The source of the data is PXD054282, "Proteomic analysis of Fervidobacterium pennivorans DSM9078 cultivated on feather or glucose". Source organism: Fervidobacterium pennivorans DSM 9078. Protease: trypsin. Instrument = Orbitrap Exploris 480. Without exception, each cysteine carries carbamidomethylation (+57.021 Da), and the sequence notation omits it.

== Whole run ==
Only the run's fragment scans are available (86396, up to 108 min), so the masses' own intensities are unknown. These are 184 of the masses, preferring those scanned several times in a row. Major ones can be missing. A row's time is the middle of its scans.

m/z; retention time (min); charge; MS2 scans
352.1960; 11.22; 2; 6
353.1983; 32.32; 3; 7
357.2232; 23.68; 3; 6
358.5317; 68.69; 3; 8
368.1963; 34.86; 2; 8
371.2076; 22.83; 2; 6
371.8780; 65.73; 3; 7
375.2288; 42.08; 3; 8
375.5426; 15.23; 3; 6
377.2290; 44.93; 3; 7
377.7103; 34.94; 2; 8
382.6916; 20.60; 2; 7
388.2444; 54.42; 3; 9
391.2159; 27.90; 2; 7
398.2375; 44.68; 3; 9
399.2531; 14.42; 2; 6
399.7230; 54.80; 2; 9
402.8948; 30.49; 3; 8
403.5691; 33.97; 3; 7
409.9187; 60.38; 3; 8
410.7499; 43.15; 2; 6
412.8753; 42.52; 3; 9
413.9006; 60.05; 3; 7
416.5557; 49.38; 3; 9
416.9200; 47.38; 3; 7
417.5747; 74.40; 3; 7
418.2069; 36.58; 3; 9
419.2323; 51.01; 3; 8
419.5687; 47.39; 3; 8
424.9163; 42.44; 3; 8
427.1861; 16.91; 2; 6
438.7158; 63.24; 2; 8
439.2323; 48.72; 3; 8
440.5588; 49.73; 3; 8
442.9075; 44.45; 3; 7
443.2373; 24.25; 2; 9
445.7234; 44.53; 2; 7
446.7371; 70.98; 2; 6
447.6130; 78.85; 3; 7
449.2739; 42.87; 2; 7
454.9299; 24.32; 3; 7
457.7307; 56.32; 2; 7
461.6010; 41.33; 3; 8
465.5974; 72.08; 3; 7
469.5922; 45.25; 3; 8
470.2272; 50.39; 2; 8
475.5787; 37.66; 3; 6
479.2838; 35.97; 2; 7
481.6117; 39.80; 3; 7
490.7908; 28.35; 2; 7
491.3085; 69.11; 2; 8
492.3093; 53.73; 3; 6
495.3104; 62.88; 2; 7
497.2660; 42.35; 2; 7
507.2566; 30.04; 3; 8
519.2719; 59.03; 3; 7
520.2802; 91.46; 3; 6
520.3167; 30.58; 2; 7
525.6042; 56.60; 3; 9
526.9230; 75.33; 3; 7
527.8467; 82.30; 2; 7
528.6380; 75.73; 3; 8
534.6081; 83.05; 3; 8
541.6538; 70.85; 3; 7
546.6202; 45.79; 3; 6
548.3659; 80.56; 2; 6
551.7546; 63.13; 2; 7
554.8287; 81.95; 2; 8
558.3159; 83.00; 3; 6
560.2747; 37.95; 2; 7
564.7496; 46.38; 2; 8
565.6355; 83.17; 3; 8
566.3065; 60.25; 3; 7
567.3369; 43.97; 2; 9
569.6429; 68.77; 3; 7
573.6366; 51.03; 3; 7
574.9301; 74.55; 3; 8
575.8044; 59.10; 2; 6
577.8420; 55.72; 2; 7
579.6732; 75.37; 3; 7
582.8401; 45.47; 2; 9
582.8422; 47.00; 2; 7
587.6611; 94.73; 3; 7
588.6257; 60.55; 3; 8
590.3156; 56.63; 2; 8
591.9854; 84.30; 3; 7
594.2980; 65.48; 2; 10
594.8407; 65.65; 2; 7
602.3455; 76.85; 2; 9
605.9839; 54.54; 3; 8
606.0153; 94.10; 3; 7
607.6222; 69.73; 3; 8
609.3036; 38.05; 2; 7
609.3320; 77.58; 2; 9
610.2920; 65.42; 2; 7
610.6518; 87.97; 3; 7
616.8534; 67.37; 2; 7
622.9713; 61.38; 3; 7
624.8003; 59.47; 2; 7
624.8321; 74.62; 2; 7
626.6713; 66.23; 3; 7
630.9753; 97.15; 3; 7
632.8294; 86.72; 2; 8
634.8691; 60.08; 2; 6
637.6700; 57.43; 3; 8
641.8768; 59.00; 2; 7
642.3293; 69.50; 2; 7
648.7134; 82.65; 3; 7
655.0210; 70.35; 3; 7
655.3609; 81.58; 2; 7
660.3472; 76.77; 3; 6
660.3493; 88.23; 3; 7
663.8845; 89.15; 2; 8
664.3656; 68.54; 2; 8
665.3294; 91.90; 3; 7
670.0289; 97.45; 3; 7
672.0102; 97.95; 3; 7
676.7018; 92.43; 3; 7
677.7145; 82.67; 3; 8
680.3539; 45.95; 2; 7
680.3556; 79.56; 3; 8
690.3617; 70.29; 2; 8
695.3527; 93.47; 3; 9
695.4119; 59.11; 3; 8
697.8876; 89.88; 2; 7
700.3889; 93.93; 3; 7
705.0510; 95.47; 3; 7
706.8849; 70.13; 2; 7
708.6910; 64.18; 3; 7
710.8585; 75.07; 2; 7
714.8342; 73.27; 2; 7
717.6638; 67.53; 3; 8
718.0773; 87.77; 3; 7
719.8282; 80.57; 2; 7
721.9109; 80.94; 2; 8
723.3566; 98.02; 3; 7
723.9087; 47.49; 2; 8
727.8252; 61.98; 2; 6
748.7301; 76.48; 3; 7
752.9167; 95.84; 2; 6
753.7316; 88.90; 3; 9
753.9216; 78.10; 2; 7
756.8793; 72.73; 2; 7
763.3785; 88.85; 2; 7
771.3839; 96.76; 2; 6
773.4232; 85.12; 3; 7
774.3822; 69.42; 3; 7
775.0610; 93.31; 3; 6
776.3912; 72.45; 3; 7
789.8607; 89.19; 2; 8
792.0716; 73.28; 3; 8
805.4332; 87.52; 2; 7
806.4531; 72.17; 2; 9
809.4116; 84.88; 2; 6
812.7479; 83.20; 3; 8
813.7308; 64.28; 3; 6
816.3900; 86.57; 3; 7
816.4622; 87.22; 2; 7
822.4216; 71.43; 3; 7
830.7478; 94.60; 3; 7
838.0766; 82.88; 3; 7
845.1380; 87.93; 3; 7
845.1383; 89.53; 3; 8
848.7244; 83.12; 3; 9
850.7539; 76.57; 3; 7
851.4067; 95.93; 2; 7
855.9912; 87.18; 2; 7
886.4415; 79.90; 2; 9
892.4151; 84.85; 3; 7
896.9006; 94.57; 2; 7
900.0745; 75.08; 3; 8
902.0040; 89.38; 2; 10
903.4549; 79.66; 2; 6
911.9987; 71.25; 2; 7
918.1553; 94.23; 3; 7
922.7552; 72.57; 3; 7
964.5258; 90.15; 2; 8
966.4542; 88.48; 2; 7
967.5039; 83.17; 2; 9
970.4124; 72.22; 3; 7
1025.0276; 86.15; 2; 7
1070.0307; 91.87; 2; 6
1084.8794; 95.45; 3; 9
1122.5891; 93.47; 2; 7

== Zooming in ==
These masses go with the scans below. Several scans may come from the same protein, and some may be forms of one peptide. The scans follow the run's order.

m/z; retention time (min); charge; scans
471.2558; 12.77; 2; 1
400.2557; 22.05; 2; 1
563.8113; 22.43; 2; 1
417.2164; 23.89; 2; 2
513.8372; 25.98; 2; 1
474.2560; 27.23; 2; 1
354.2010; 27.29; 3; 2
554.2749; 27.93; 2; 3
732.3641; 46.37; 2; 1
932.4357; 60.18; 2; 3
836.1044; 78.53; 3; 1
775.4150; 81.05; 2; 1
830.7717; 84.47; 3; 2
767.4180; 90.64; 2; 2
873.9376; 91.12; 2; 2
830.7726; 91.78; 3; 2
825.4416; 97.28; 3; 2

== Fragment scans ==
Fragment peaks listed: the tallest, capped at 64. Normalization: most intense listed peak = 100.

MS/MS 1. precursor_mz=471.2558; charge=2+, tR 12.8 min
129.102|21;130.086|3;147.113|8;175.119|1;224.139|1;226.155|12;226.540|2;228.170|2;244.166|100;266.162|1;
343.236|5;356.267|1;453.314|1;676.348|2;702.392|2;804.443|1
Ion assignments:
m/z 147.11: y1
m/z 676.35: y6
m/z 804.44: y7
m/z 266.16: b2
m/z 129.10: y1-H2O
m/z 130.09: y1-NH3
Proposed sequence: HKDITAEK
Confidence in the match: 90%
From: Electron transfer flavoprotein, alpha subunit (Ferpe_1162, H9UCL8)

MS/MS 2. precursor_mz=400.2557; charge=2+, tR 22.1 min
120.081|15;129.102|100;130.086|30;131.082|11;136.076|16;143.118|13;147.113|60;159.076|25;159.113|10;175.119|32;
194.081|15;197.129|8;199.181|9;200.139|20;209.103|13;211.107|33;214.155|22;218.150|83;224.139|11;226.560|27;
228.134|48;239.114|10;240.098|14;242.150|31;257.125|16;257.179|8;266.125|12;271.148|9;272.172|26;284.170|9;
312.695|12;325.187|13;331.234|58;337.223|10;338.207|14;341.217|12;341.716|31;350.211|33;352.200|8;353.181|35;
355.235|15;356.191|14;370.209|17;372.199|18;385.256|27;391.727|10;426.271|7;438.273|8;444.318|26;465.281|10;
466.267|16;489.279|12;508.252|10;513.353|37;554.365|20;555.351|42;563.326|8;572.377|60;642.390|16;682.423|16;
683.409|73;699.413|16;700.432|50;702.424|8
Ion assignments:
m/z 147.11: y1
m/z 218.15: y2
m/z 331.23: y3
m/z 444.32: y4
m/z 572.38: y5
m/z 700.43: y6
m/z 228.13: b2
m/z 356.19: b3
m/z 129.10: y1-H2O
m/z 130.09: y1-NH3
m/z 555.35: y5-NH3
m/z 683.41: y6-NH3
m/z 211.11: b2-NH3
m/z 200.14: a2
m/z 355.24: int(QII)
m/z 370.21: int(QQI)
m/z 426.27: int(QIIA)
Proposed sequence: VQQIIAK
Confidence in the match: 99%
From: Electron transfer flavoprotein, alpha subunit (Ferpe_1162, H9UCL8)

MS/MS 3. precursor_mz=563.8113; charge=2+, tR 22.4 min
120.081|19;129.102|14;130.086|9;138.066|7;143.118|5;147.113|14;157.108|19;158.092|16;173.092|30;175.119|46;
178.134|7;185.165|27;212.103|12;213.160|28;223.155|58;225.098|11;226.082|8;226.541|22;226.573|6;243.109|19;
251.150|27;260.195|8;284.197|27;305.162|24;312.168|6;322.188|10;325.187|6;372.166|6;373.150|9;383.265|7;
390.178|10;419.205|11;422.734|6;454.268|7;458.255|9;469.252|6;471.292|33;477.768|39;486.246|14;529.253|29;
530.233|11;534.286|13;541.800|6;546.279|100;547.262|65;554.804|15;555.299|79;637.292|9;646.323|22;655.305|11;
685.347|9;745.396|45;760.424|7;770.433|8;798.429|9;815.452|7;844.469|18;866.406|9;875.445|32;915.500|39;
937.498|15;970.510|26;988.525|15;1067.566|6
Ion assignments:
m/z 173.09: y2
m/z 745.40: y7
m/z 970.51: y9
m/z 685.35: b6
m/z 798.43: b7
m/z 477.77: b8++
m/z 312.17: y3-NH3
m/z 937.50: b8-NH3
m/z 469.25: b8-NH3++
m/z 770.43: a7
m/z 554.80: precursor-H2O++
m/z 555.30: precursor-NH3++
Proposed sequence: RPQMATIRPG
Confidence in the match: 99%
From: Electron transfer flavoprotein, alpha subunit (Ferpe_1162, H9UCL8)

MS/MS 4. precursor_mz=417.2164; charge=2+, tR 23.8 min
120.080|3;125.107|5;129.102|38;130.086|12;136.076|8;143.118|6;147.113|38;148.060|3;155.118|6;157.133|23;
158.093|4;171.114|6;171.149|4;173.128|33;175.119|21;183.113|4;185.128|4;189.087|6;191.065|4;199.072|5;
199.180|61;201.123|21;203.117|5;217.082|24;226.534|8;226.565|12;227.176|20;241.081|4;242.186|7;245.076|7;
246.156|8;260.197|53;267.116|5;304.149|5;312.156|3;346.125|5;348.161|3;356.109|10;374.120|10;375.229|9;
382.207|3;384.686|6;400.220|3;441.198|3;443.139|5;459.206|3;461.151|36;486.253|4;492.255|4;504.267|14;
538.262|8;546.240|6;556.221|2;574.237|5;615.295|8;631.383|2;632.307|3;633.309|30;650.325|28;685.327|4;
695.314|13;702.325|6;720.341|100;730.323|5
Ion assignments:
m/z 147.11: y1
m/z 260.20: y2
m/z 504.27: y4
m/z 633.31: y5
m/z 720.34: y6
m/z 201.12: b2
m/z 459.21: b4
m/z 574.24: b5
m/z 129.10: y1-H2O
m/z 130.09: y1-NH3
m/z 242.19: y2-H2O
m/z 486.25: y4-H2O
m/z 615.30: y5-H2O
m/z 702.33: y6-H2O
m/z 183.11: b2-H2O
m/z 312.16: b3-H2O
m/z 441.20: b4-H2O
m/z 556.22: b5-H2O
m/z 173.13: a2
m/z 546.24: a5
m/z 189.09: int(SE-CO)
m/z 199.07: int(SE-H2O)
m/z 217.08: int(SE)
m/z 245.08: int(ED)
m/z 346.13: int(SEE)
m/z 356.11: int(EED-H2O)
m/z 374.12: int(EED)
m/z 461.15: int(SEED)
Proposed sequence: LSEEDIK
Confidence in the match: 99%
From: Electron transfer flavoprotein, alpha subunit (Ferpe_1162, H9UCL8)

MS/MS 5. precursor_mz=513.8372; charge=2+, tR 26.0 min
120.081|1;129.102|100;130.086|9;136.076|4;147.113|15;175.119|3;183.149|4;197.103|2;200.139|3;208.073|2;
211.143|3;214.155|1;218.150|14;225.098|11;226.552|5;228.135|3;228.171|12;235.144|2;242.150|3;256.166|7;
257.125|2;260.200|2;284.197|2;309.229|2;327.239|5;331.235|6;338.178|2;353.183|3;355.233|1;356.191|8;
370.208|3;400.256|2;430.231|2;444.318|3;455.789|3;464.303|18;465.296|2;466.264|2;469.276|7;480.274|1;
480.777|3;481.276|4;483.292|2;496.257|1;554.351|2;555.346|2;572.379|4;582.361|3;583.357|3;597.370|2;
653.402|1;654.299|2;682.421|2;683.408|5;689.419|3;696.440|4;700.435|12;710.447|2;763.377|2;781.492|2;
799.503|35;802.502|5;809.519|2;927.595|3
Relative to scan 2, the neutral mass is about 227.16 Da heavier. Shared peaks include that scan's y1, y2, y3, y4, y5 and y6. Shifted by that mass: scan 2's b3 to 583.36 (b5 here).
Ion assignments:
m/z 147.11: y1
m/z 218.15: y2
m/z 331.24: y3
m/z 444.32: y4
m/z 572.38: y5
m/z 700.44: y6
m/z 799.50: y7
m/z 400.26: y7++
m/z 927.60: y8
m/z 464.30: y8++
m/z 228.17: b2
m/z 327.24: b3
m/z 583.36: b5
m/z 696.44: b6
m/z 809.52: b7
m/z 129.10: y1-H2O
m/z 130.09: y1-NH3
m/z 200.14: y2-H2O
m/z 555.35: y5-NH3
m/z 683.41: y6-NH3
m/z 455.79: y8-NH3++
m/z 211.14: b2-NH3
m/z 309.23: b3-H2O
m/z 214.16: int(QI-CO)
m/z 228.14: int(VQ)
m/z 242.15: int(QI)
m/z 257.13: int(QQ)
m/z 355.23: int(QII)
m/z 356.19: int(VQQ)
m/z 370.21: int(QQI)
m/z 469.28: int(VQQI)
m/z 483.29: int(QQII)
Proposed sequence: VKVQQIIAK
Confidence in the match: 99%
From: Electron transfer flavoprotein, alpha subunit (Ferpe_1162, H9UCL8)

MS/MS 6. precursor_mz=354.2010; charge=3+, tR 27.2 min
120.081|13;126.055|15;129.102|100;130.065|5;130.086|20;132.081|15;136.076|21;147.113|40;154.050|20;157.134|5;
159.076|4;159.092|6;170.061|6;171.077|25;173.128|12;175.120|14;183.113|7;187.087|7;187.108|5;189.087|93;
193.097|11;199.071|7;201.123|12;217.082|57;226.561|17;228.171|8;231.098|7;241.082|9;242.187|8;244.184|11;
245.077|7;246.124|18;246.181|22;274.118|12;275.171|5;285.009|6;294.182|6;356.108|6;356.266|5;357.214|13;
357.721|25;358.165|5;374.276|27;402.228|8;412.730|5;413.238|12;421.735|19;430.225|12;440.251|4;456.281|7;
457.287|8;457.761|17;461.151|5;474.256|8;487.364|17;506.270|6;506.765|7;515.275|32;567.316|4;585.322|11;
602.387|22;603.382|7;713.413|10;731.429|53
Compared with scan 4, this peptide measures about 227.16 Da heavier. The peaks in common include that scan's b2 and y1. Shifted by that mass: that scan's y2 to 487.36 (y4 here), y4 to 731.43 (y6 here).
Ion assignments:
m/z 147.11: y1
m/z 246.18: y2
m/z 374.28: y3
m/z 487.36: y4
m/z 244.18: y4++
m/z 602.39: y5
m/z 731.43: y6
m/z 474.26: y8++
m/z 201.12: b2
m/z 129.10: y1-H2O
m/z 130.09: y1-NH3
m/z 228.17: y2-H2O
m/z 356.27: y3-H2O
m/z 713.41: y6-H2O
m/z 357.21: y6-H2O++
m/z 421.74: y7-H2O++
m/z 183.11: b2-H2O
m/z 173.13: a2
m/z 456.28: int(DIKV)
m/z 461.15: int(SEED)
Proposed sequence: LSEEDIKVK
Confidence in the match: 99%
From: Electron transfer flavoprotein, alpha subunit (Ferpe_1162, H9UCL8)

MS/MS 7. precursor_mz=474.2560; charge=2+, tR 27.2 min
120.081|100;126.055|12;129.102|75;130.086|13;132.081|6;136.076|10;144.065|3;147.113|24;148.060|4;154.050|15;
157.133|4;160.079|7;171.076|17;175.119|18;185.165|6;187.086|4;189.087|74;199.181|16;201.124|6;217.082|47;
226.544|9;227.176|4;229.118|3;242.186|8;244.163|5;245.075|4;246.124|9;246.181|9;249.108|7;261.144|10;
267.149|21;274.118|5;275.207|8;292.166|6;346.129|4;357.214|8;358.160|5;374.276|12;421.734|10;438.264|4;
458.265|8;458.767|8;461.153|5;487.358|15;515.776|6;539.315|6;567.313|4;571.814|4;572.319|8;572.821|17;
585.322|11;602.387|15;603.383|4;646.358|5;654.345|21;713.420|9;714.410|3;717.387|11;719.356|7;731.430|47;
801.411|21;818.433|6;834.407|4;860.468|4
Against scan 6, the neutral mass is about 113.08 Da lighter. Recurring here: scan 6's y1, y2, y3, y4, y5 and y6.
Ion assignments:
m/z 147.11: y1
m/z 246.18: y2
m/z 374.28: y3
m/z 487.36: y4
m/z 602.39: y5
m/z 731.43: y6
m/z 860.47: y7
m/z 217.08: b2
m/z 346.13: b3
m/z 461.15: b4
m/z 801.41: b7
m/z 129.10: y1-H2O
m/z 130.09: y1-NH3
m/z 713.42: y6-H2O
m/z 714.41: y6-NH3
m/z 357.21: y6-H2O++
m/z 421.73: y7-H2O++
m/z 189.09: a2
m/z 358.16: int(EDI)
Proposed sequence: SEEDIKVK
Confidence in the match: 99%
From: Electron transfer flavoprotein, alpha subunit (Ferpe_1162, H9UCL8)

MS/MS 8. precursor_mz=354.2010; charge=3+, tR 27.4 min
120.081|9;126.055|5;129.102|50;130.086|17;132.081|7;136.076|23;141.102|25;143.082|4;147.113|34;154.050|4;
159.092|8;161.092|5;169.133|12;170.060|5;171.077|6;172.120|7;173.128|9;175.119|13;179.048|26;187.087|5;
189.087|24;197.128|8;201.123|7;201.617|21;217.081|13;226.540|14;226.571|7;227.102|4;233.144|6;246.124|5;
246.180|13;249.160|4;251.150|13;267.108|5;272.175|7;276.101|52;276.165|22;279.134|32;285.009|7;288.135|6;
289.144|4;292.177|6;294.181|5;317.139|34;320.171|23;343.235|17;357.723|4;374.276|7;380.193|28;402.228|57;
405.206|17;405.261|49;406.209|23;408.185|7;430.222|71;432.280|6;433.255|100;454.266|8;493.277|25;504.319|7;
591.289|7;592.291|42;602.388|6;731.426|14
Same precursor as scan 6 and at about the same time. Shared peaks include scan 6's b2, y1, y2, y3, y5 and y6.
Ion assignments:
m/z 147.11: y1
m/z 246.18: y2
m/z 374.28: y3
m/z 602.39: y5
m/z 731.43: y6
m/z 201.12: b2
m/z 129.10: y1-H2O
m/z 130.09: y1-NH3
m/z 173.13: a2
Proposed sequence: LSEEDIKVK
Confidence in the match: 90%
From: Electron transfer flavoprotein, alpha subunit (Ferpe_1162, H9UCL8)

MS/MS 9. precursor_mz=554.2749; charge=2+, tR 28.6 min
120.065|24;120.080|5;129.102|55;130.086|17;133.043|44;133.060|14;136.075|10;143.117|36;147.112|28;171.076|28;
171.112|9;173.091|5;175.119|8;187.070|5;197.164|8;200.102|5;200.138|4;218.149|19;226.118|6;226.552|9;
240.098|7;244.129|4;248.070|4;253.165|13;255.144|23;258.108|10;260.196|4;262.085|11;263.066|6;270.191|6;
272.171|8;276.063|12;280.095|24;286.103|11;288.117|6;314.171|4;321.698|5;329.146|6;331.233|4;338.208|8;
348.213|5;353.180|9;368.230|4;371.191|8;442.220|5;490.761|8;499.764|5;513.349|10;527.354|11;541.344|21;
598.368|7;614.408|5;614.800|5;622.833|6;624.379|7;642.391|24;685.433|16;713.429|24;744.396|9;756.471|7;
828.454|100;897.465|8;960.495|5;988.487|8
Ion assignments:
m/z 120.07: y1
m/z 280.10: y2
m/z 270.19: b2
m/z 541.34: b5
m/z 642.39: b6
m/z 321.70: b6++
m/z 713.43: b7
m/z 828.45: b8
m/z 988.49: b9
m/z 262.09: y2-H2O
m/z 253.17: b2-NH3
m/z 624.38: b6-H2O
m/z 348.21: b7-H2O++
m/z 513.35: a5
m/z 685.43: a7
m/z 960.50: a9
m/z 288.12: int(TAD)
m/z 133.04: imm. C(cam)
Proposed sequence: LRTGLTADCT
Confidence in the match: 99%
From: Electron transfer flavoprotein, alpha subunit (Ferpe_1162, H9UCL8)

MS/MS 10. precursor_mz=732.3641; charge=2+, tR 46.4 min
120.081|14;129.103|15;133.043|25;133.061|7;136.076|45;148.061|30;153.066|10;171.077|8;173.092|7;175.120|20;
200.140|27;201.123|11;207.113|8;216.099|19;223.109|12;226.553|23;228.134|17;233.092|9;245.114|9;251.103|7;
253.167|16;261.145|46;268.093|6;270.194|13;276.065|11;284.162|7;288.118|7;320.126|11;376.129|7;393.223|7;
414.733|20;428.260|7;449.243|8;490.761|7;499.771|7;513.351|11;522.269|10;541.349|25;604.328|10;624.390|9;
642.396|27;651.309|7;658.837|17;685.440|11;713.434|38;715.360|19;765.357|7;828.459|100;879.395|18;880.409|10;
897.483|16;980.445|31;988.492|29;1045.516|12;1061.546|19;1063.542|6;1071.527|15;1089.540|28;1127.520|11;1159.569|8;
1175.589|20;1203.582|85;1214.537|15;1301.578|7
Against scan 9, this peptide measures about 356.18 Da heavier. The peaks in common include that scan's b2, b5, b6, b7, b8 and b9.
Ion assignments:
m/z 148.06: y1
m/z 261.15: y2
m/z 270.19: b2
m/z 428.26: b4
m/z 541.35: b5
m/z 642.40: b6
m/z 713.43: b7
m/z 828.46: b8
m/z 414.73: b8++
m/z 988.49: b9
m/z 1089.54: b10
m/z 1203.58: b11
m/z 658.84: b12++
m/z 253.17: b2-NH3
m/z 624.39: b6-H2O
m/z 1071.53: b10-H2O
m/z 513.35: a5
m/z 685.44: a7
m/z 1061.55: a10
m/z 1175.59: a11
m/z 173.09: int(TA)
m/z 200.14: int(NL-CO)
m/z 216.10: int(TN)
m/z 228.13: int(NL)
m/z 276.07: int(DC)
m/z 288.12: int(TAD)
m/z 376.13: int(CTN)
m/z 133.04: imm. C(cam)
Proposed sequence: LRTGLTADCTNLE
Confidence in the match: 99%
From: Electron transfer flavoprotein, alpha subunit (Ferpe_1162, H9UCL8)

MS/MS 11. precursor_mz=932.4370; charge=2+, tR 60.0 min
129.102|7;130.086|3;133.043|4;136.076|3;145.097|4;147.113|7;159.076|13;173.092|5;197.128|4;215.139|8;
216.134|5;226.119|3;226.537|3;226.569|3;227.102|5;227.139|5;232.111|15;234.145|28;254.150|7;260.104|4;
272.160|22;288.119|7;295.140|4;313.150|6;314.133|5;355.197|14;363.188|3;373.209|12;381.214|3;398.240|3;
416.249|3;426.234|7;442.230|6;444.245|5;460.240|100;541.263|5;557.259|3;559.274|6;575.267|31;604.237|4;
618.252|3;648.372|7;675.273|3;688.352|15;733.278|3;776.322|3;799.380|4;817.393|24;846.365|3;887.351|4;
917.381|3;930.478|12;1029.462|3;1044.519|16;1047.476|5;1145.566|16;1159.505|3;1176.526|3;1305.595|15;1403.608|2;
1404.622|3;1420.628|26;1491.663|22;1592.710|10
Ion assignments:
m/z 147.11: y1
m/z 234.15: y2
m/z 363.19: y3
m/z 460.24: y4
m/z 575.27: y5
m/z 688.35: y6
m/z 817.39: y7
m/z 930.48: y8
m/z 1044.52: y9
m/z 1145.57: y10
m/z 1305.60: y11
m/z 1420.63: y12
m/z 1491.66: y13
m/z 1592.71: y14
m/z 159.08: b2
m/z 272.16: b3
m/z 373.21: b4
m/z 444.25: b5
m/z 559.27: b6
m/z 1047.48: b10
m/z 1176.53: b11
m/z 1404.62: b13
m/z 129.10: y1-H2O
m/z 130.09: y1-NH3
m/z 216.13: y2-H2O
m/z 442.23: y4-H2O
m/z 557.26: y5-H2O
m/z 799.38: y7-H2O
m/z 1403.61: y12-NH3
m/z 254.15: b3-H2O
m/z 355.20: b4-H2O
m/z 426.23: b5-H2O
m/z 541.26: b6-H2O
m/z 1029.46: b10-H2O
m/z 416.25: a5
m/z 145.10: int(TA-CO)
m/z 173.09: int(TA)
m/z 197.13: int(LT-H2O)
m/z 215.14: int(LT)
m/z 227.10: int(PE)
m/z 288.12: int(TAD)
m/z 314.13: int(PES)
m/z 133.04: imm. C(cam)
Proposed sequence: TGLTADCTNLEIDPESK
Confidence in the match: 99%
From: Electron transfer flavoprotein, alpha subunit (Ferpe_1162, H9UCL8)

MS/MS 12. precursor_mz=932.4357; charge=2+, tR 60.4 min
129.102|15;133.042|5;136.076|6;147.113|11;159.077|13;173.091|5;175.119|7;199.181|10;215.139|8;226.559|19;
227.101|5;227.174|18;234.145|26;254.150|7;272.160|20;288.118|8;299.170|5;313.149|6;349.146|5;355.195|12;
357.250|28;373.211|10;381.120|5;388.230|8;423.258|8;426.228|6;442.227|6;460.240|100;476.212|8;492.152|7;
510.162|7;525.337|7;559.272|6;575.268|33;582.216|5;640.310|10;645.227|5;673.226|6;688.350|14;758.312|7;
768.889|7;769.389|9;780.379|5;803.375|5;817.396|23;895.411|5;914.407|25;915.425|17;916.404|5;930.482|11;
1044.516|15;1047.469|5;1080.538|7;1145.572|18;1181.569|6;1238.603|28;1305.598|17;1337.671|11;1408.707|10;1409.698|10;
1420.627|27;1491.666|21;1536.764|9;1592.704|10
The same precursor as scan 11 and at about the same time. Recurring here: that scan's y7, y8, y9, y10, y11, y12, y13 and y14.
Ion assignments:
m/z 147.11: y1
m/z 234.15: y2
m/z 460.24: y4
m/z 575.27: y5
m/z 688.35: y6
m/z 817.40: y7
m/z 930.48: y8
m/z 1044.52: y9
m/z 1145.57: y10
m/z 1305.60: y11
m/z 1420.63: y12
m/z 1491.67: y13
m/z 1592.70: y14
m/z 159.08: b2
m/z 272.16: b3
m/z 373.21: b4
m/z 559.27: b6
m/z 1047.47: b10
m/z 129.10: y1-H2O
m/z 442.23: y4-H2O
m/z 254.15: b3-H2O
m/z 355.20: b4-H2O
m/z 173.09: int(TA)
m/z 215.14: int(LT)
m/z 227.10: int(PE)
m/z 288.12: int(TAD)
m/z 133.04: imm. C(cam)
Proposed sequence: TGLTADCTNLEIDPESK
Confidence in the match: 99%
From: Electron transfer flavoprotein, alpha subunit (Ferpe_1162, H9UCL8)

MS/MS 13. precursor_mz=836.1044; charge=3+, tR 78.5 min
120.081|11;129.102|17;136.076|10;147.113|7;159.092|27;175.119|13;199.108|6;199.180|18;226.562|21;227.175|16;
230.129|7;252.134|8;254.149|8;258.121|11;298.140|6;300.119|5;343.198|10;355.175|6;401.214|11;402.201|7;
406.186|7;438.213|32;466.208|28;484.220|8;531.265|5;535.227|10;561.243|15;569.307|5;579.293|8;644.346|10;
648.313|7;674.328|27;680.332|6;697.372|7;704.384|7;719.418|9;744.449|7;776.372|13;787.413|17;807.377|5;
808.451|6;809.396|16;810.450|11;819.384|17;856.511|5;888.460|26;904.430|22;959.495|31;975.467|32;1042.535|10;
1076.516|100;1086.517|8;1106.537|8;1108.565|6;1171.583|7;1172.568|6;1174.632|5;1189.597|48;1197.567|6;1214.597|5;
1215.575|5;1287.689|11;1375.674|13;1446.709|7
Ion assignments:
m/z 175.12: y1
m/z 401.21: y3
m/z 561.24: y4
m/z 674.33: y5
m/z 787.41: y6
m/z 888.46: y7
m/z 959.50: y8
m/z 1106.54: y9
m/z 227.18: b2
m/z 744.45: b6
m/z 1287.69: b12
m/z 644.35: b12++
m/z 1042.54: y9-CH4SO
m/z 199.18: a2
m/z 120.08: imm. F
Proposed sequence: LLLM[Oxidation]TRPAFGGNLM[Oxidation]ATIICPER
Confidence in the match: 99%
From: Electron transfer flavoprotein, alpha subunit (Ferpe_1162, H9UCL8)

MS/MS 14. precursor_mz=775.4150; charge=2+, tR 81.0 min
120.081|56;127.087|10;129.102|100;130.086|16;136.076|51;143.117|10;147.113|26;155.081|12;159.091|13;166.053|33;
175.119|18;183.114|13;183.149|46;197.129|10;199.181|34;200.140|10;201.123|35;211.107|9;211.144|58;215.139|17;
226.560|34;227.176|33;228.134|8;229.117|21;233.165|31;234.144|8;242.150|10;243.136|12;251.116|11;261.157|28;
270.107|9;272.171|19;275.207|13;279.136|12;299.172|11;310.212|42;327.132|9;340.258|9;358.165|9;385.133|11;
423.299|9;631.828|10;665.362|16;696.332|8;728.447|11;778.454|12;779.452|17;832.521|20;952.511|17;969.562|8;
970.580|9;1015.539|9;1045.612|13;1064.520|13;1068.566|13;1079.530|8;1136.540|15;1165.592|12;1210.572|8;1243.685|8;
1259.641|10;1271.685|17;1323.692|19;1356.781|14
Ion assignments:
m/z 166.05: y1
m/z 279.14: y2
m/z 1079.53: y10
m/z 1210.57: y11
m/z 227.18: b2
m/z 340.26: b3
m/z 728.45: b6
m/z 1271.69: b12
m/z 215.14: y2-CH4SO
m/z 199.18: a2
m/z 120.08: imm. F
Proposed sequence: LLLMTRPAFGGNLM[Oxidation]
Confidence in the match: 70%
From: Electron transfer flavoprotein, alpha subunit (Ferpe_1162, H9UCL8), if the peptide is right

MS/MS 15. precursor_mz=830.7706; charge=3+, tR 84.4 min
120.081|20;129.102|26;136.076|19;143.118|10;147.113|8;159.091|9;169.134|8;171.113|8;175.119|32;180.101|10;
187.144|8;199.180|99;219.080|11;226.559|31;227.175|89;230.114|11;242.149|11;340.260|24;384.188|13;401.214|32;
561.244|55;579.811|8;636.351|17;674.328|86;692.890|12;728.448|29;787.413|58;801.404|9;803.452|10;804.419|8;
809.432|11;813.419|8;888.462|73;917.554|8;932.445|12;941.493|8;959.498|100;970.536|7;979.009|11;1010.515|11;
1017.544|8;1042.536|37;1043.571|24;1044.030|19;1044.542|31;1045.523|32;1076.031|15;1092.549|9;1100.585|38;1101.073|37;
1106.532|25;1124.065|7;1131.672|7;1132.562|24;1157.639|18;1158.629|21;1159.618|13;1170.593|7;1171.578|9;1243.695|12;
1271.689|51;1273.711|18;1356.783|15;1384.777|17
Relative to scan 13, this peptide measures about 16.00 Da lighter. The peaks in common include that scan's y1, y3, y4, y5, y6, y7, y8 and y9. Shifted by that mass, divided by the ion's charge: that scan's b6 to 728.45, b12 to 1271.69, b12++ to 636.35.
Ion assignments:
m/z 175.12: y1
m/z 401.21: y3
m/z 561.24: y4
m/z 674.33: y5
m/z 787.41: y6
m/z 888.46: y7
m/z 959.50: y8
m/z 1106.53: y9
m/z 1010.52: y18++
m/z 1076.03: y19++
m/z 1132.56: y20++
m/z 227.18: b2
m/z 340.26: b3
m/z 728.45: b6
m/z 1157.64: b11
m/z 1271.69: b12
m/z 636.35: b12++
m/z 1384.78: b13
m/z 692.89: b13++
m/z 384.19: y3-NH3
m/z 941.49: y8-H2O
m/z 1042.54: y9-CH4SO
m/z 1044.03: y19-CH4SO++
m/z 1124.07: y20-NH3++
m/z 199.18: a2
m/z 1243.70: a12
m/z 1356.78: a13
m/z 219.08: int(M[Oxidation]A)
m/z 120.08: imm. F
Proposed sequence: LLLMTRPAFGGNLM[Oxidation]ATIICPER
Confidence in the match: 99%
From: Electron transfer flavoprotein, alpha subunit (Ferpe_1162, H9UCL8)

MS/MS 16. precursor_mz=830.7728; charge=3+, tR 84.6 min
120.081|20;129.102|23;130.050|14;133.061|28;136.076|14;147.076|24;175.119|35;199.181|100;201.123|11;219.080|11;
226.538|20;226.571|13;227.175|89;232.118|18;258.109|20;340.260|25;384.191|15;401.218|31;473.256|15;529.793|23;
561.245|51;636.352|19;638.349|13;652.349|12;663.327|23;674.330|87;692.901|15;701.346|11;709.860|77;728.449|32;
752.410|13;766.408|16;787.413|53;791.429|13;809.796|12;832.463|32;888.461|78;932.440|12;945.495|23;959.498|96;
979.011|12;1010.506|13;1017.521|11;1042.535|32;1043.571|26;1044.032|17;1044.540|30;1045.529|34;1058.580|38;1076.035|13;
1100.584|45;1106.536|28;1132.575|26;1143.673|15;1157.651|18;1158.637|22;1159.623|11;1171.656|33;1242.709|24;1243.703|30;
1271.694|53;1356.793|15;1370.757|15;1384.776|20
Same precursor as scan 15 and at about the same time. Shared peaks include scan 15's y5, y6, y7, y8, y9, y18++, y19++ and y20++.
Ion assignments:
m/z 175.12: y1
m/z 401.22: y3
m/z 561.25: y4
m/z 674.33: y5
m/z 787.41: y6
m/z 888.46: y7
m/z 959.50: y8
m/z 1106.54: y9
m/z 1010.51: y18++
m/z 1076.04: y19++
m/z 1132.58: y20++
m/z 227.18: b2
m/z 340.26: b3
m/z 728.45: b6
m/z 1157.65: b11
m/z 1271.69: b12
m/z 636.35: b12++
m/z 1384.78: b13
m/z 766.41: b14++
m/z 384.19: y3-NH3
m/z 1042.54: y9-CH4SO
m/z 1044.03: y19-CH4SO++
m/z 199.18: a2
m/z 1243.70: a12
m/z 219.08: int(M[Oxidation]A)
m/z 120.08: imm. F
m/z 1044.54: y19-CH4SO++ isotope
Proposed sequence: LLLMTRPAFGGNLM[Oxidation]ATIICPER
Confidence in the match: 99%
From: Electron transfer flavoprotein, alpha subunit (Ferpe_1162, H9UCL8)

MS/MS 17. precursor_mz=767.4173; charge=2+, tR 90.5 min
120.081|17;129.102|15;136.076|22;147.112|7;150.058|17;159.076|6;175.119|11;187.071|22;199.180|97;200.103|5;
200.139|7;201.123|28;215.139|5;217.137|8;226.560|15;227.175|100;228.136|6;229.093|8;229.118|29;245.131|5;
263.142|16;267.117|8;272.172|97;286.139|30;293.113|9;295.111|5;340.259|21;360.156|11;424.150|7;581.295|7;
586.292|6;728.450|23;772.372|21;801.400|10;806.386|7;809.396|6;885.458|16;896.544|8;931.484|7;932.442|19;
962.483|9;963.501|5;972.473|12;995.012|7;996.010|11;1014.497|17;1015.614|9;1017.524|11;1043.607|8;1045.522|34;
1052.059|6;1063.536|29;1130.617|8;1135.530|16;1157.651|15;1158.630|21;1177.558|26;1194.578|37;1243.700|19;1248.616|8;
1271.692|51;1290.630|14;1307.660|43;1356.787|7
Compared with scan 15, the neutral mass is about 956.47 Da lighter. Recurring here: scan 15's b2, b3, b6, b11 and b12. Moved by the same mass: that scan's y9 to 150.06 (y1 here).
Ion assignments:
m/z 150.06: y1
m/z 263.14: y2
m/z 806.39: y8
m/z 962.48: y9
m/z 1063.54: y10
m/z 1194.58: y11
m/z 1307.66: y12
m/z 227.18: b2
m/z 340.26: b3
m/z 728.45: b6
m/z 896.54: b8
m/z 1043.61: b9
m/z 1157.65: b11
m/z 1271.69: b12
m/z 245.13: y2-H2O
m/z 360.16: y3-NH3
m/z 1045.52: y10-H2O
m/z 1177.56: y11-NH3
m/z 1290.63: y12-NH3
m/z 199.18: a2
m/z 1015.61: a9
m/z 1243.70: a12
m/z 200.14: int(NL-CO)
m/z 228.14: int(NL)
m/z 229.09: int(GGN)
m/z 120.08: imm. F
Proposed sequence: LLLMTRPAFGGNLM
Confidence in the match: 99%
From: Electron transfer flavoprotein, alpha subunit (Ferpe_1162, H9UCL8)

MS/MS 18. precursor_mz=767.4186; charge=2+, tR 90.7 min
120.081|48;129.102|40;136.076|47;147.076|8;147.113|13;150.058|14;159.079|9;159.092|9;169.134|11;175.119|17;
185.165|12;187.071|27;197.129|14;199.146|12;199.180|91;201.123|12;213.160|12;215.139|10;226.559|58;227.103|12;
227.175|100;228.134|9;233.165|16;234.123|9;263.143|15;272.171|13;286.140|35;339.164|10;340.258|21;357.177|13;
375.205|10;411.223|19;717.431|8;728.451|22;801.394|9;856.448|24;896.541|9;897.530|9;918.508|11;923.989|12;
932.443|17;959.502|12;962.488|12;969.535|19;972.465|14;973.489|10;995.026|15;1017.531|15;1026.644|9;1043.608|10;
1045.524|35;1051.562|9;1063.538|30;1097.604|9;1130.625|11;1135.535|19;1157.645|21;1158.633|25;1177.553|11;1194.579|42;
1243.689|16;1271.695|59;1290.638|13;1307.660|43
Same precursor as scan 17 and at about the same time. Recurring here: that scan's b11, b12, y1, y2, y9, y10, y11 and y12.
Ion assignments:
m/z 150.06: y1
m/z 263.14: y2
m/z 962.49: y9
m/z 1063.54: y10
m/z 1194.58: y11
m/z 1307.66: y12
m/z 227.18: b2
m/z 340.26: b3
m/z 728.45: b6
m/z 896.54: b8
m/z 1043.61: b9
m/z 1157.65: b11
m/z 1271.70: b12
m/z 1045.52: y10-H2O
m/z 1177.55: y11-NH3
m/z 1290.64: y12-NH3
m/z 199.18: a2
m/z 228.13: int(NL)
m/z 120.08: imm. F
Proposed sequence: LLLMTRPAFGGNLM
Confidence in the match: 99%
From: Electron transfer flavoprotein, alpha subunit (Ferpe_1162, H9UCL8)

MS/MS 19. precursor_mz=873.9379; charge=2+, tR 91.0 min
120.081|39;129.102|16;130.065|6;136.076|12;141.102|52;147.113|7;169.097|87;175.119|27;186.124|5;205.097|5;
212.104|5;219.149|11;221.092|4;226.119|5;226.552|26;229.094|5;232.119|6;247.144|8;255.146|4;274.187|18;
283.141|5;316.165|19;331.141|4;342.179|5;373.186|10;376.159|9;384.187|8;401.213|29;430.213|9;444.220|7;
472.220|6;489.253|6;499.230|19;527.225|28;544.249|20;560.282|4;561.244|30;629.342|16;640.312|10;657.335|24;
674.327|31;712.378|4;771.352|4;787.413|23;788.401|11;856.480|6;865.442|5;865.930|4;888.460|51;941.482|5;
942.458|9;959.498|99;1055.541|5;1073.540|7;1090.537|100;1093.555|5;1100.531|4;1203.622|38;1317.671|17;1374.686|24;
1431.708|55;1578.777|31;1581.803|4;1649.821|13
Against scan 15, the neutral mass is about 743.43 Da lighter. Recurring here: scan 15's y1, y3, y4, y5, y6, y7 and y8.
Ion assignments:
m/z 175.12: y1
m/z 401.21: y3
m/z 561.24: y4
m/z 674.33: y5
m/z 787.41: y6
m/z 888.46: y7
m/z 959.50: y8
m/z 1090.54: y9
m/z 1203.62: y10
m/z 1317.67: y11
m/z 1374.69: y12
m/z 1431.71: y13
m/z 1578.78: y14
m/z 1649.82: y15
m/z 169.10: b2
m/z 316.17: b3
m/z 373.19: b4
m/z 544.25: b6
m/z 657.34: b7
m/z 1073.54: b11
m/z 384.19: y3-NH3
m/z 941.48: y8-H2O
m/z 527.23: b6-NH3
m/z 640.31: b7-NH3
m/z 771.35: b8-NH3
m/z 942.46: b10-H2O
m/z 1055.54: b11-H2O
m/z 141.10: a2
m/z 629.34: a7
m/z 205.10: int(FG)
m/z 229.09: int(GGN)
m/z 342.18: int(GGNL)
m/z 376.16: int(FGGN)
m/z 430.21: int(NLMA)
m/z 120.08: imm. F
Proposed sequence: PAFGGNLMATIICPER
Confidence in the match: 99%
From: Electron transfer flavoprotein, alpha subunit (Ferpe_1162, H9UCL8)

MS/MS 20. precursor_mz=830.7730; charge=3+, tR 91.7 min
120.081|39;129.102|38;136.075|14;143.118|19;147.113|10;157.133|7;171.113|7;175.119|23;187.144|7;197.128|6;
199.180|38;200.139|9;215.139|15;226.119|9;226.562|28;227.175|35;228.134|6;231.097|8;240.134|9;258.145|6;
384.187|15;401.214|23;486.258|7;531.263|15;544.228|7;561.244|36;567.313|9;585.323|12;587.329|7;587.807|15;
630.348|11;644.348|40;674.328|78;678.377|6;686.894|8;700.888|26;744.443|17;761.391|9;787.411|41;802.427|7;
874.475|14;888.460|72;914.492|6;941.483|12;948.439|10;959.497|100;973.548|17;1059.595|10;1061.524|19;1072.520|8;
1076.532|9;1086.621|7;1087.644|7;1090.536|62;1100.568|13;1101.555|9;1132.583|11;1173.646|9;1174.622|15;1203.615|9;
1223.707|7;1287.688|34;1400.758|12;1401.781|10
The same precursor as scan 16, but 7 min later. A modification may sit on another residue here, which would move the fragments between the two sites. Shared peaks include scan 16's b2, y1, y3, y4, y5, y6, y7 and y8.
Ion assignments:
m/z 175.12: y1
m/z 401.21: y3
m/z 561.24: y4
m/z 674.33: y5
m/z 787.41: y6
m/z 888.46: y7
m/z 959.50: y8
m/z 1090.54: y9
m/z 1203.62: y10
m/z 227.18: b2
m/z 744.44: b6
m/z 1059.60: b9
m/z 1173.65: b11
m/z 587.33: b11++
m/z 1287.69: b12
m/z 644.35: b12++
m/z 1400.76: b13
m/z 700.89: b13++
m/z 384.19: y3-NH3
m/z 941.48: y8-H2O
m/z 1072.52: y9-H2O
m/z 199.18: a2
m/z 187.14: int(TI-CO)
m/z 197.13: int(TI-H2O)
m/z 200.14: int(NL-CO)
m/z 215.14: int(TI)
m/z 228.13: int(NL)
m/z 120.08: imm. F
Proposed sequence: LLLM[Oxidation]TRPAFGGNLMATIICPER
Confidence in the match: 99%
From: Electron transfer flavoprotein, alpha subunit (Ferpe_1162, H9UCL8)

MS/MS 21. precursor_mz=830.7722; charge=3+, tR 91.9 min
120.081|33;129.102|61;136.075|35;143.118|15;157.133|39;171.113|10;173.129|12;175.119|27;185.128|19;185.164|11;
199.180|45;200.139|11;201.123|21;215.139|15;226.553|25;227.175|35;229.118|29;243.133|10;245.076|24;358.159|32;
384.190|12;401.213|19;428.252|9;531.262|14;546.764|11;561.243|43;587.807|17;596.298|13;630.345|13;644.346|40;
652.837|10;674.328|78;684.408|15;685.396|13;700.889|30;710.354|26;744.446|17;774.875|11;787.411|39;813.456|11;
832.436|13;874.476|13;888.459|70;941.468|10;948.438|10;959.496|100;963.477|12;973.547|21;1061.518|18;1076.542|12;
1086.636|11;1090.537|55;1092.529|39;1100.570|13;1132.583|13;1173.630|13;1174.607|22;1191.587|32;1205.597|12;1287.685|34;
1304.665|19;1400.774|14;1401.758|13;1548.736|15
Same precursor as scan 16, but 7 min later. A modification may sit on another residue here, which would move the fragments between the two sites. Recurring here: that scan's b2, y1, y3, y4, y5, y6, y7 and y8.
Ion assignments:
m/z 175.12: y1
m/z 401.21: y3
m/z 561.24: y4
m/z 674.33: y5
m/z 787.41: y6
m/z 888.46: y7
m/z 959.50: y8
m/z 1090.54: y9
m/z 227.18: b2
m/z 744.45: b6
m/z 1287.69: b12
m/z 644.35: b12++
m/z 1400.77: b13
m/z 700.89: b13++
m/z 384.19: y3-NH3
m/z 199.18: a2
m/z 215.14: int(TI)
m/z 120.08: imm. F
Proposed sequence: LLLM[Oxidation]TRPAFGGNLMATIICPER
Confidence in the match: 99%
From: Electron transfer flavoprotein, alpha subunit (Ferpe_1162, H9UCL8)

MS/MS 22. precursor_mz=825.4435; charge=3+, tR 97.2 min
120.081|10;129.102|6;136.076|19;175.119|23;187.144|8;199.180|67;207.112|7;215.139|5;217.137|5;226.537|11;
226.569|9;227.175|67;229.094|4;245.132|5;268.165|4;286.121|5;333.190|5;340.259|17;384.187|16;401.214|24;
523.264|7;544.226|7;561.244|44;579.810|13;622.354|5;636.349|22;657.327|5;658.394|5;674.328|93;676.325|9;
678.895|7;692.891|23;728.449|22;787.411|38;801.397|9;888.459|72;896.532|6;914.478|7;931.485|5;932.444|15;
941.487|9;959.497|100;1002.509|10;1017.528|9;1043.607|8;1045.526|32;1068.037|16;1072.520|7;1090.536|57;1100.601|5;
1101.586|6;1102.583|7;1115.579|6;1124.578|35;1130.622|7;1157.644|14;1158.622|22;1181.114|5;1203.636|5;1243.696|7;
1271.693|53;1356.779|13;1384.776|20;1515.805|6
Against scan 15, the neutral mass is about 15.98 Da lighter. The peaks in common include that scan's b13++, y1, y3, y4, y5, y6, y7 and y8. Shifted by that mass, divided by the ion's charge: that scan's y9 to 1090.54, y18++ to 1002.51, y19++ to 1068.04, y20++ to 1124.58.
Ion assignments:
m/z 175.12: y1
m/z 401.21: y3
m/z 561.24: y4
m/z 674.33: y5
m/z 787.41: y6
m/z 888.46: y7
m/z 959.50: y8
m/z 1090.54: y9
m/z 1002.51: y18++
m/z 1068.04: y19++
m/z 1124.58: y20++
m/z 1181.11: y21++
m/z 227.18: b2
m/z 340.26: b3
m/z 728.45: b6
m/z 896.53: b8
m/z 1043.61: b9
m/z 1157.64: b11
m/z 1271.69: b12
m/z 636.35: b12++
m/z 1384.78: b13
m/z 692.89: b13++
m/z 1515.81: b14
m/z 384.19: y3-NH3
m/z 941.49: y8-H2O
m/z 1072.52: y9-H2O
m/z 199.18: a2
m/z 1243.70: a12
m/z 1356.78: a13
m/z 187.14: int(TI-CO)
m/z 215.14: int(TI)
m/z 217.14: int(LM-CO)
m/z 229.09: int(GGN)
m/z 245.13: int(LM)
m/z 120.08: imm. F
Proposed sequence: LLLMTRPAFGGNLMATIICPER
Confidence in the match: 99%
From: Electron transfer flavoprotein, alpha subunit (Ferpe_1162, H9UCL8)

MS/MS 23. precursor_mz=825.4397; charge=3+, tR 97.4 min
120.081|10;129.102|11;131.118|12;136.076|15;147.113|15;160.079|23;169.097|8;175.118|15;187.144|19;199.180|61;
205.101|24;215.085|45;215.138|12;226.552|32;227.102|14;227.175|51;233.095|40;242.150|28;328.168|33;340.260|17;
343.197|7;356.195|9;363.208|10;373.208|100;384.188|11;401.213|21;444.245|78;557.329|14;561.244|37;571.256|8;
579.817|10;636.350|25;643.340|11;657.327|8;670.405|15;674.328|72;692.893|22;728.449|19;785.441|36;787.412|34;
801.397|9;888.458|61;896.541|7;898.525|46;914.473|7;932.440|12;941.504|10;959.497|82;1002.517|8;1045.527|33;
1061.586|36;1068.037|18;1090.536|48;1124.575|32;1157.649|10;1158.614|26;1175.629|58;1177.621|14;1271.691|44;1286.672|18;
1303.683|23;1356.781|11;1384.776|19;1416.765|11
Same precursor as scan 22 and at about the same time. The peaks in common include that scan's y5, y6, y7, y8, y9, y18++, y19++ and y20++.
Ion assignments:
m/z 175.12: y1
m/z 401.21: y3
m/z 561.24: y4
m/z 674.33: y5
m/z 787.41: y6
m/z 888.46: y7
m/z 959.50: y8
m/z 1090.54: y9
m/z 1002.52: y18++
m/z 1068.04: y19++
m/z 1124.58: y20++
m/z 227.18: b2
m/z 340.26: b3
m/z 728.45: b6
m/z 896.54: b8
m/z 1157.65: b11
m/z 1271.69: b12
m/z 636.35: b12++
m/z 1384.78: b13
m/z 692.89: b13++
m/z 384.19: y3-NH3
m/z 199.18: a2
m/z 1356.78: a13
m/z 169.10: int(PA)
m/z 187.14: int(TI-CO)
m/z 215.14: int(TI)
m/z 227.10: int(PE)
m/z 120.08: imm. F
Proposed sequence: LLLMTRPAFGGNLMATIICPER
Confidence in the match: 99%
From: Electron transfer flavoprotein, alpha subunit (Ferpe_1162, H9UCL8)
Probably mixed in: MTLQNYIDLIAPEK, charge 2, m/z 824.93; its peaks: y1 147.11, b2 233.10, y3 373.21, y4 444.25, y5 557.33, y7 785.44, y8 898.53, y9 1061.59, y10 1175.63, y11 1303.68, y12 1416.77

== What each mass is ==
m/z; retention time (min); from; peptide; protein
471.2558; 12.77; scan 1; HKDITAEK; Electron transfer flavoprotein, alpha subunit (H9UCL8)
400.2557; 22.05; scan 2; VQQIIAK; Electron transfer flavoprotein, alpha subunit (H9UCL8)
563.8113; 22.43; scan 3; RPQMATIRPG; Electron transfer flavoprotein, alpha subunit (H9UCL8)
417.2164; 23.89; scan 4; LSEEDIK; Electron transfer flavoprotein, alpha subunit (H9UCL8)
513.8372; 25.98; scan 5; VKVQQIIAK; Electron transfer flavoprotein, alpha subunit (H9UCL8)
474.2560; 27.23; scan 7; SEEDIKVK; Electron transfer flavoprotein, alpha subunit (H9UCL8)
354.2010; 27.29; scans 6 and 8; LSEEDIKVK; Electron transfer flavoprotein, alpha subunit (H9UCL8)
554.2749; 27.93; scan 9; LRTGLTADCT; Electron transfer flavoprotein, alpha subunit (H9UCL8)
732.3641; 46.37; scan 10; LRTGLTADCTNLE; Electron transfer flavoprotein, alpha subunit (H9UCL8)
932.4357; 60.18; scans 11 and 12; TGLTADCTNLEIDPESK; Electron transfer flavoprotein, alpha subunit (H9UCL8)
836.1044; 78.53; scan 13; LLLM[Oxidation]TRPAFGGNLM[Oxidation]ATIICPER; Electron transfer flavoprotein, alpha subunit (H9UCL8)
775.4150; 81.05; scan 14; LLLMTRPAFGGNLM[Oxidation] (uncertain); Electron transfer flavoprotein, alpha subunit (H9UCL8), if the peptide is right
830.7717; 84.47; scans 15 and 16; LLLMTRPAFGGNLM[Oxidation]ATIICPER; Electron transfer flavoprotein, alpha subunit (H9UCL8)
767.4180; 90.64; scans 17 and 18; LLLMTRPAFGGNLM; Electron transfer flavoprotein, alpha subunit (H9UCL8)
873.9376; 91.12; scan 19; PAFGGNLMATIICPER; Electron transfer flavoprotein, alpha subunit (H9UCL8)
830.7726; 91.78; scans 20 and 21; LLLM[Oxidation]TRPAFGGNLMATIICPER; Electron transfer flavoprotein, alpha subunit (H9UCL8)
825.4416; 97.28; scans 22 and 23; LLLMTRPAFGGNLMATIICPER; Electron transfer flavoprotein, alpha subunit (H9UCL8)

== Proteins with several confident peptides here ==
- Scans 1, 2, 3, 4, 5, 6, 7, 8, 9, 10, 11, 12, 13, 15, 16, 17, 18, 19, 20, 21, 22 and 23: 13 peptides of Electron transfer flavoprotein, alpha subunit (Ferpe_1162, H9UCL8). These scans cover residues 110-160, 182-197 and 201-208 of its 334 residues. Scan 14 may belong here too.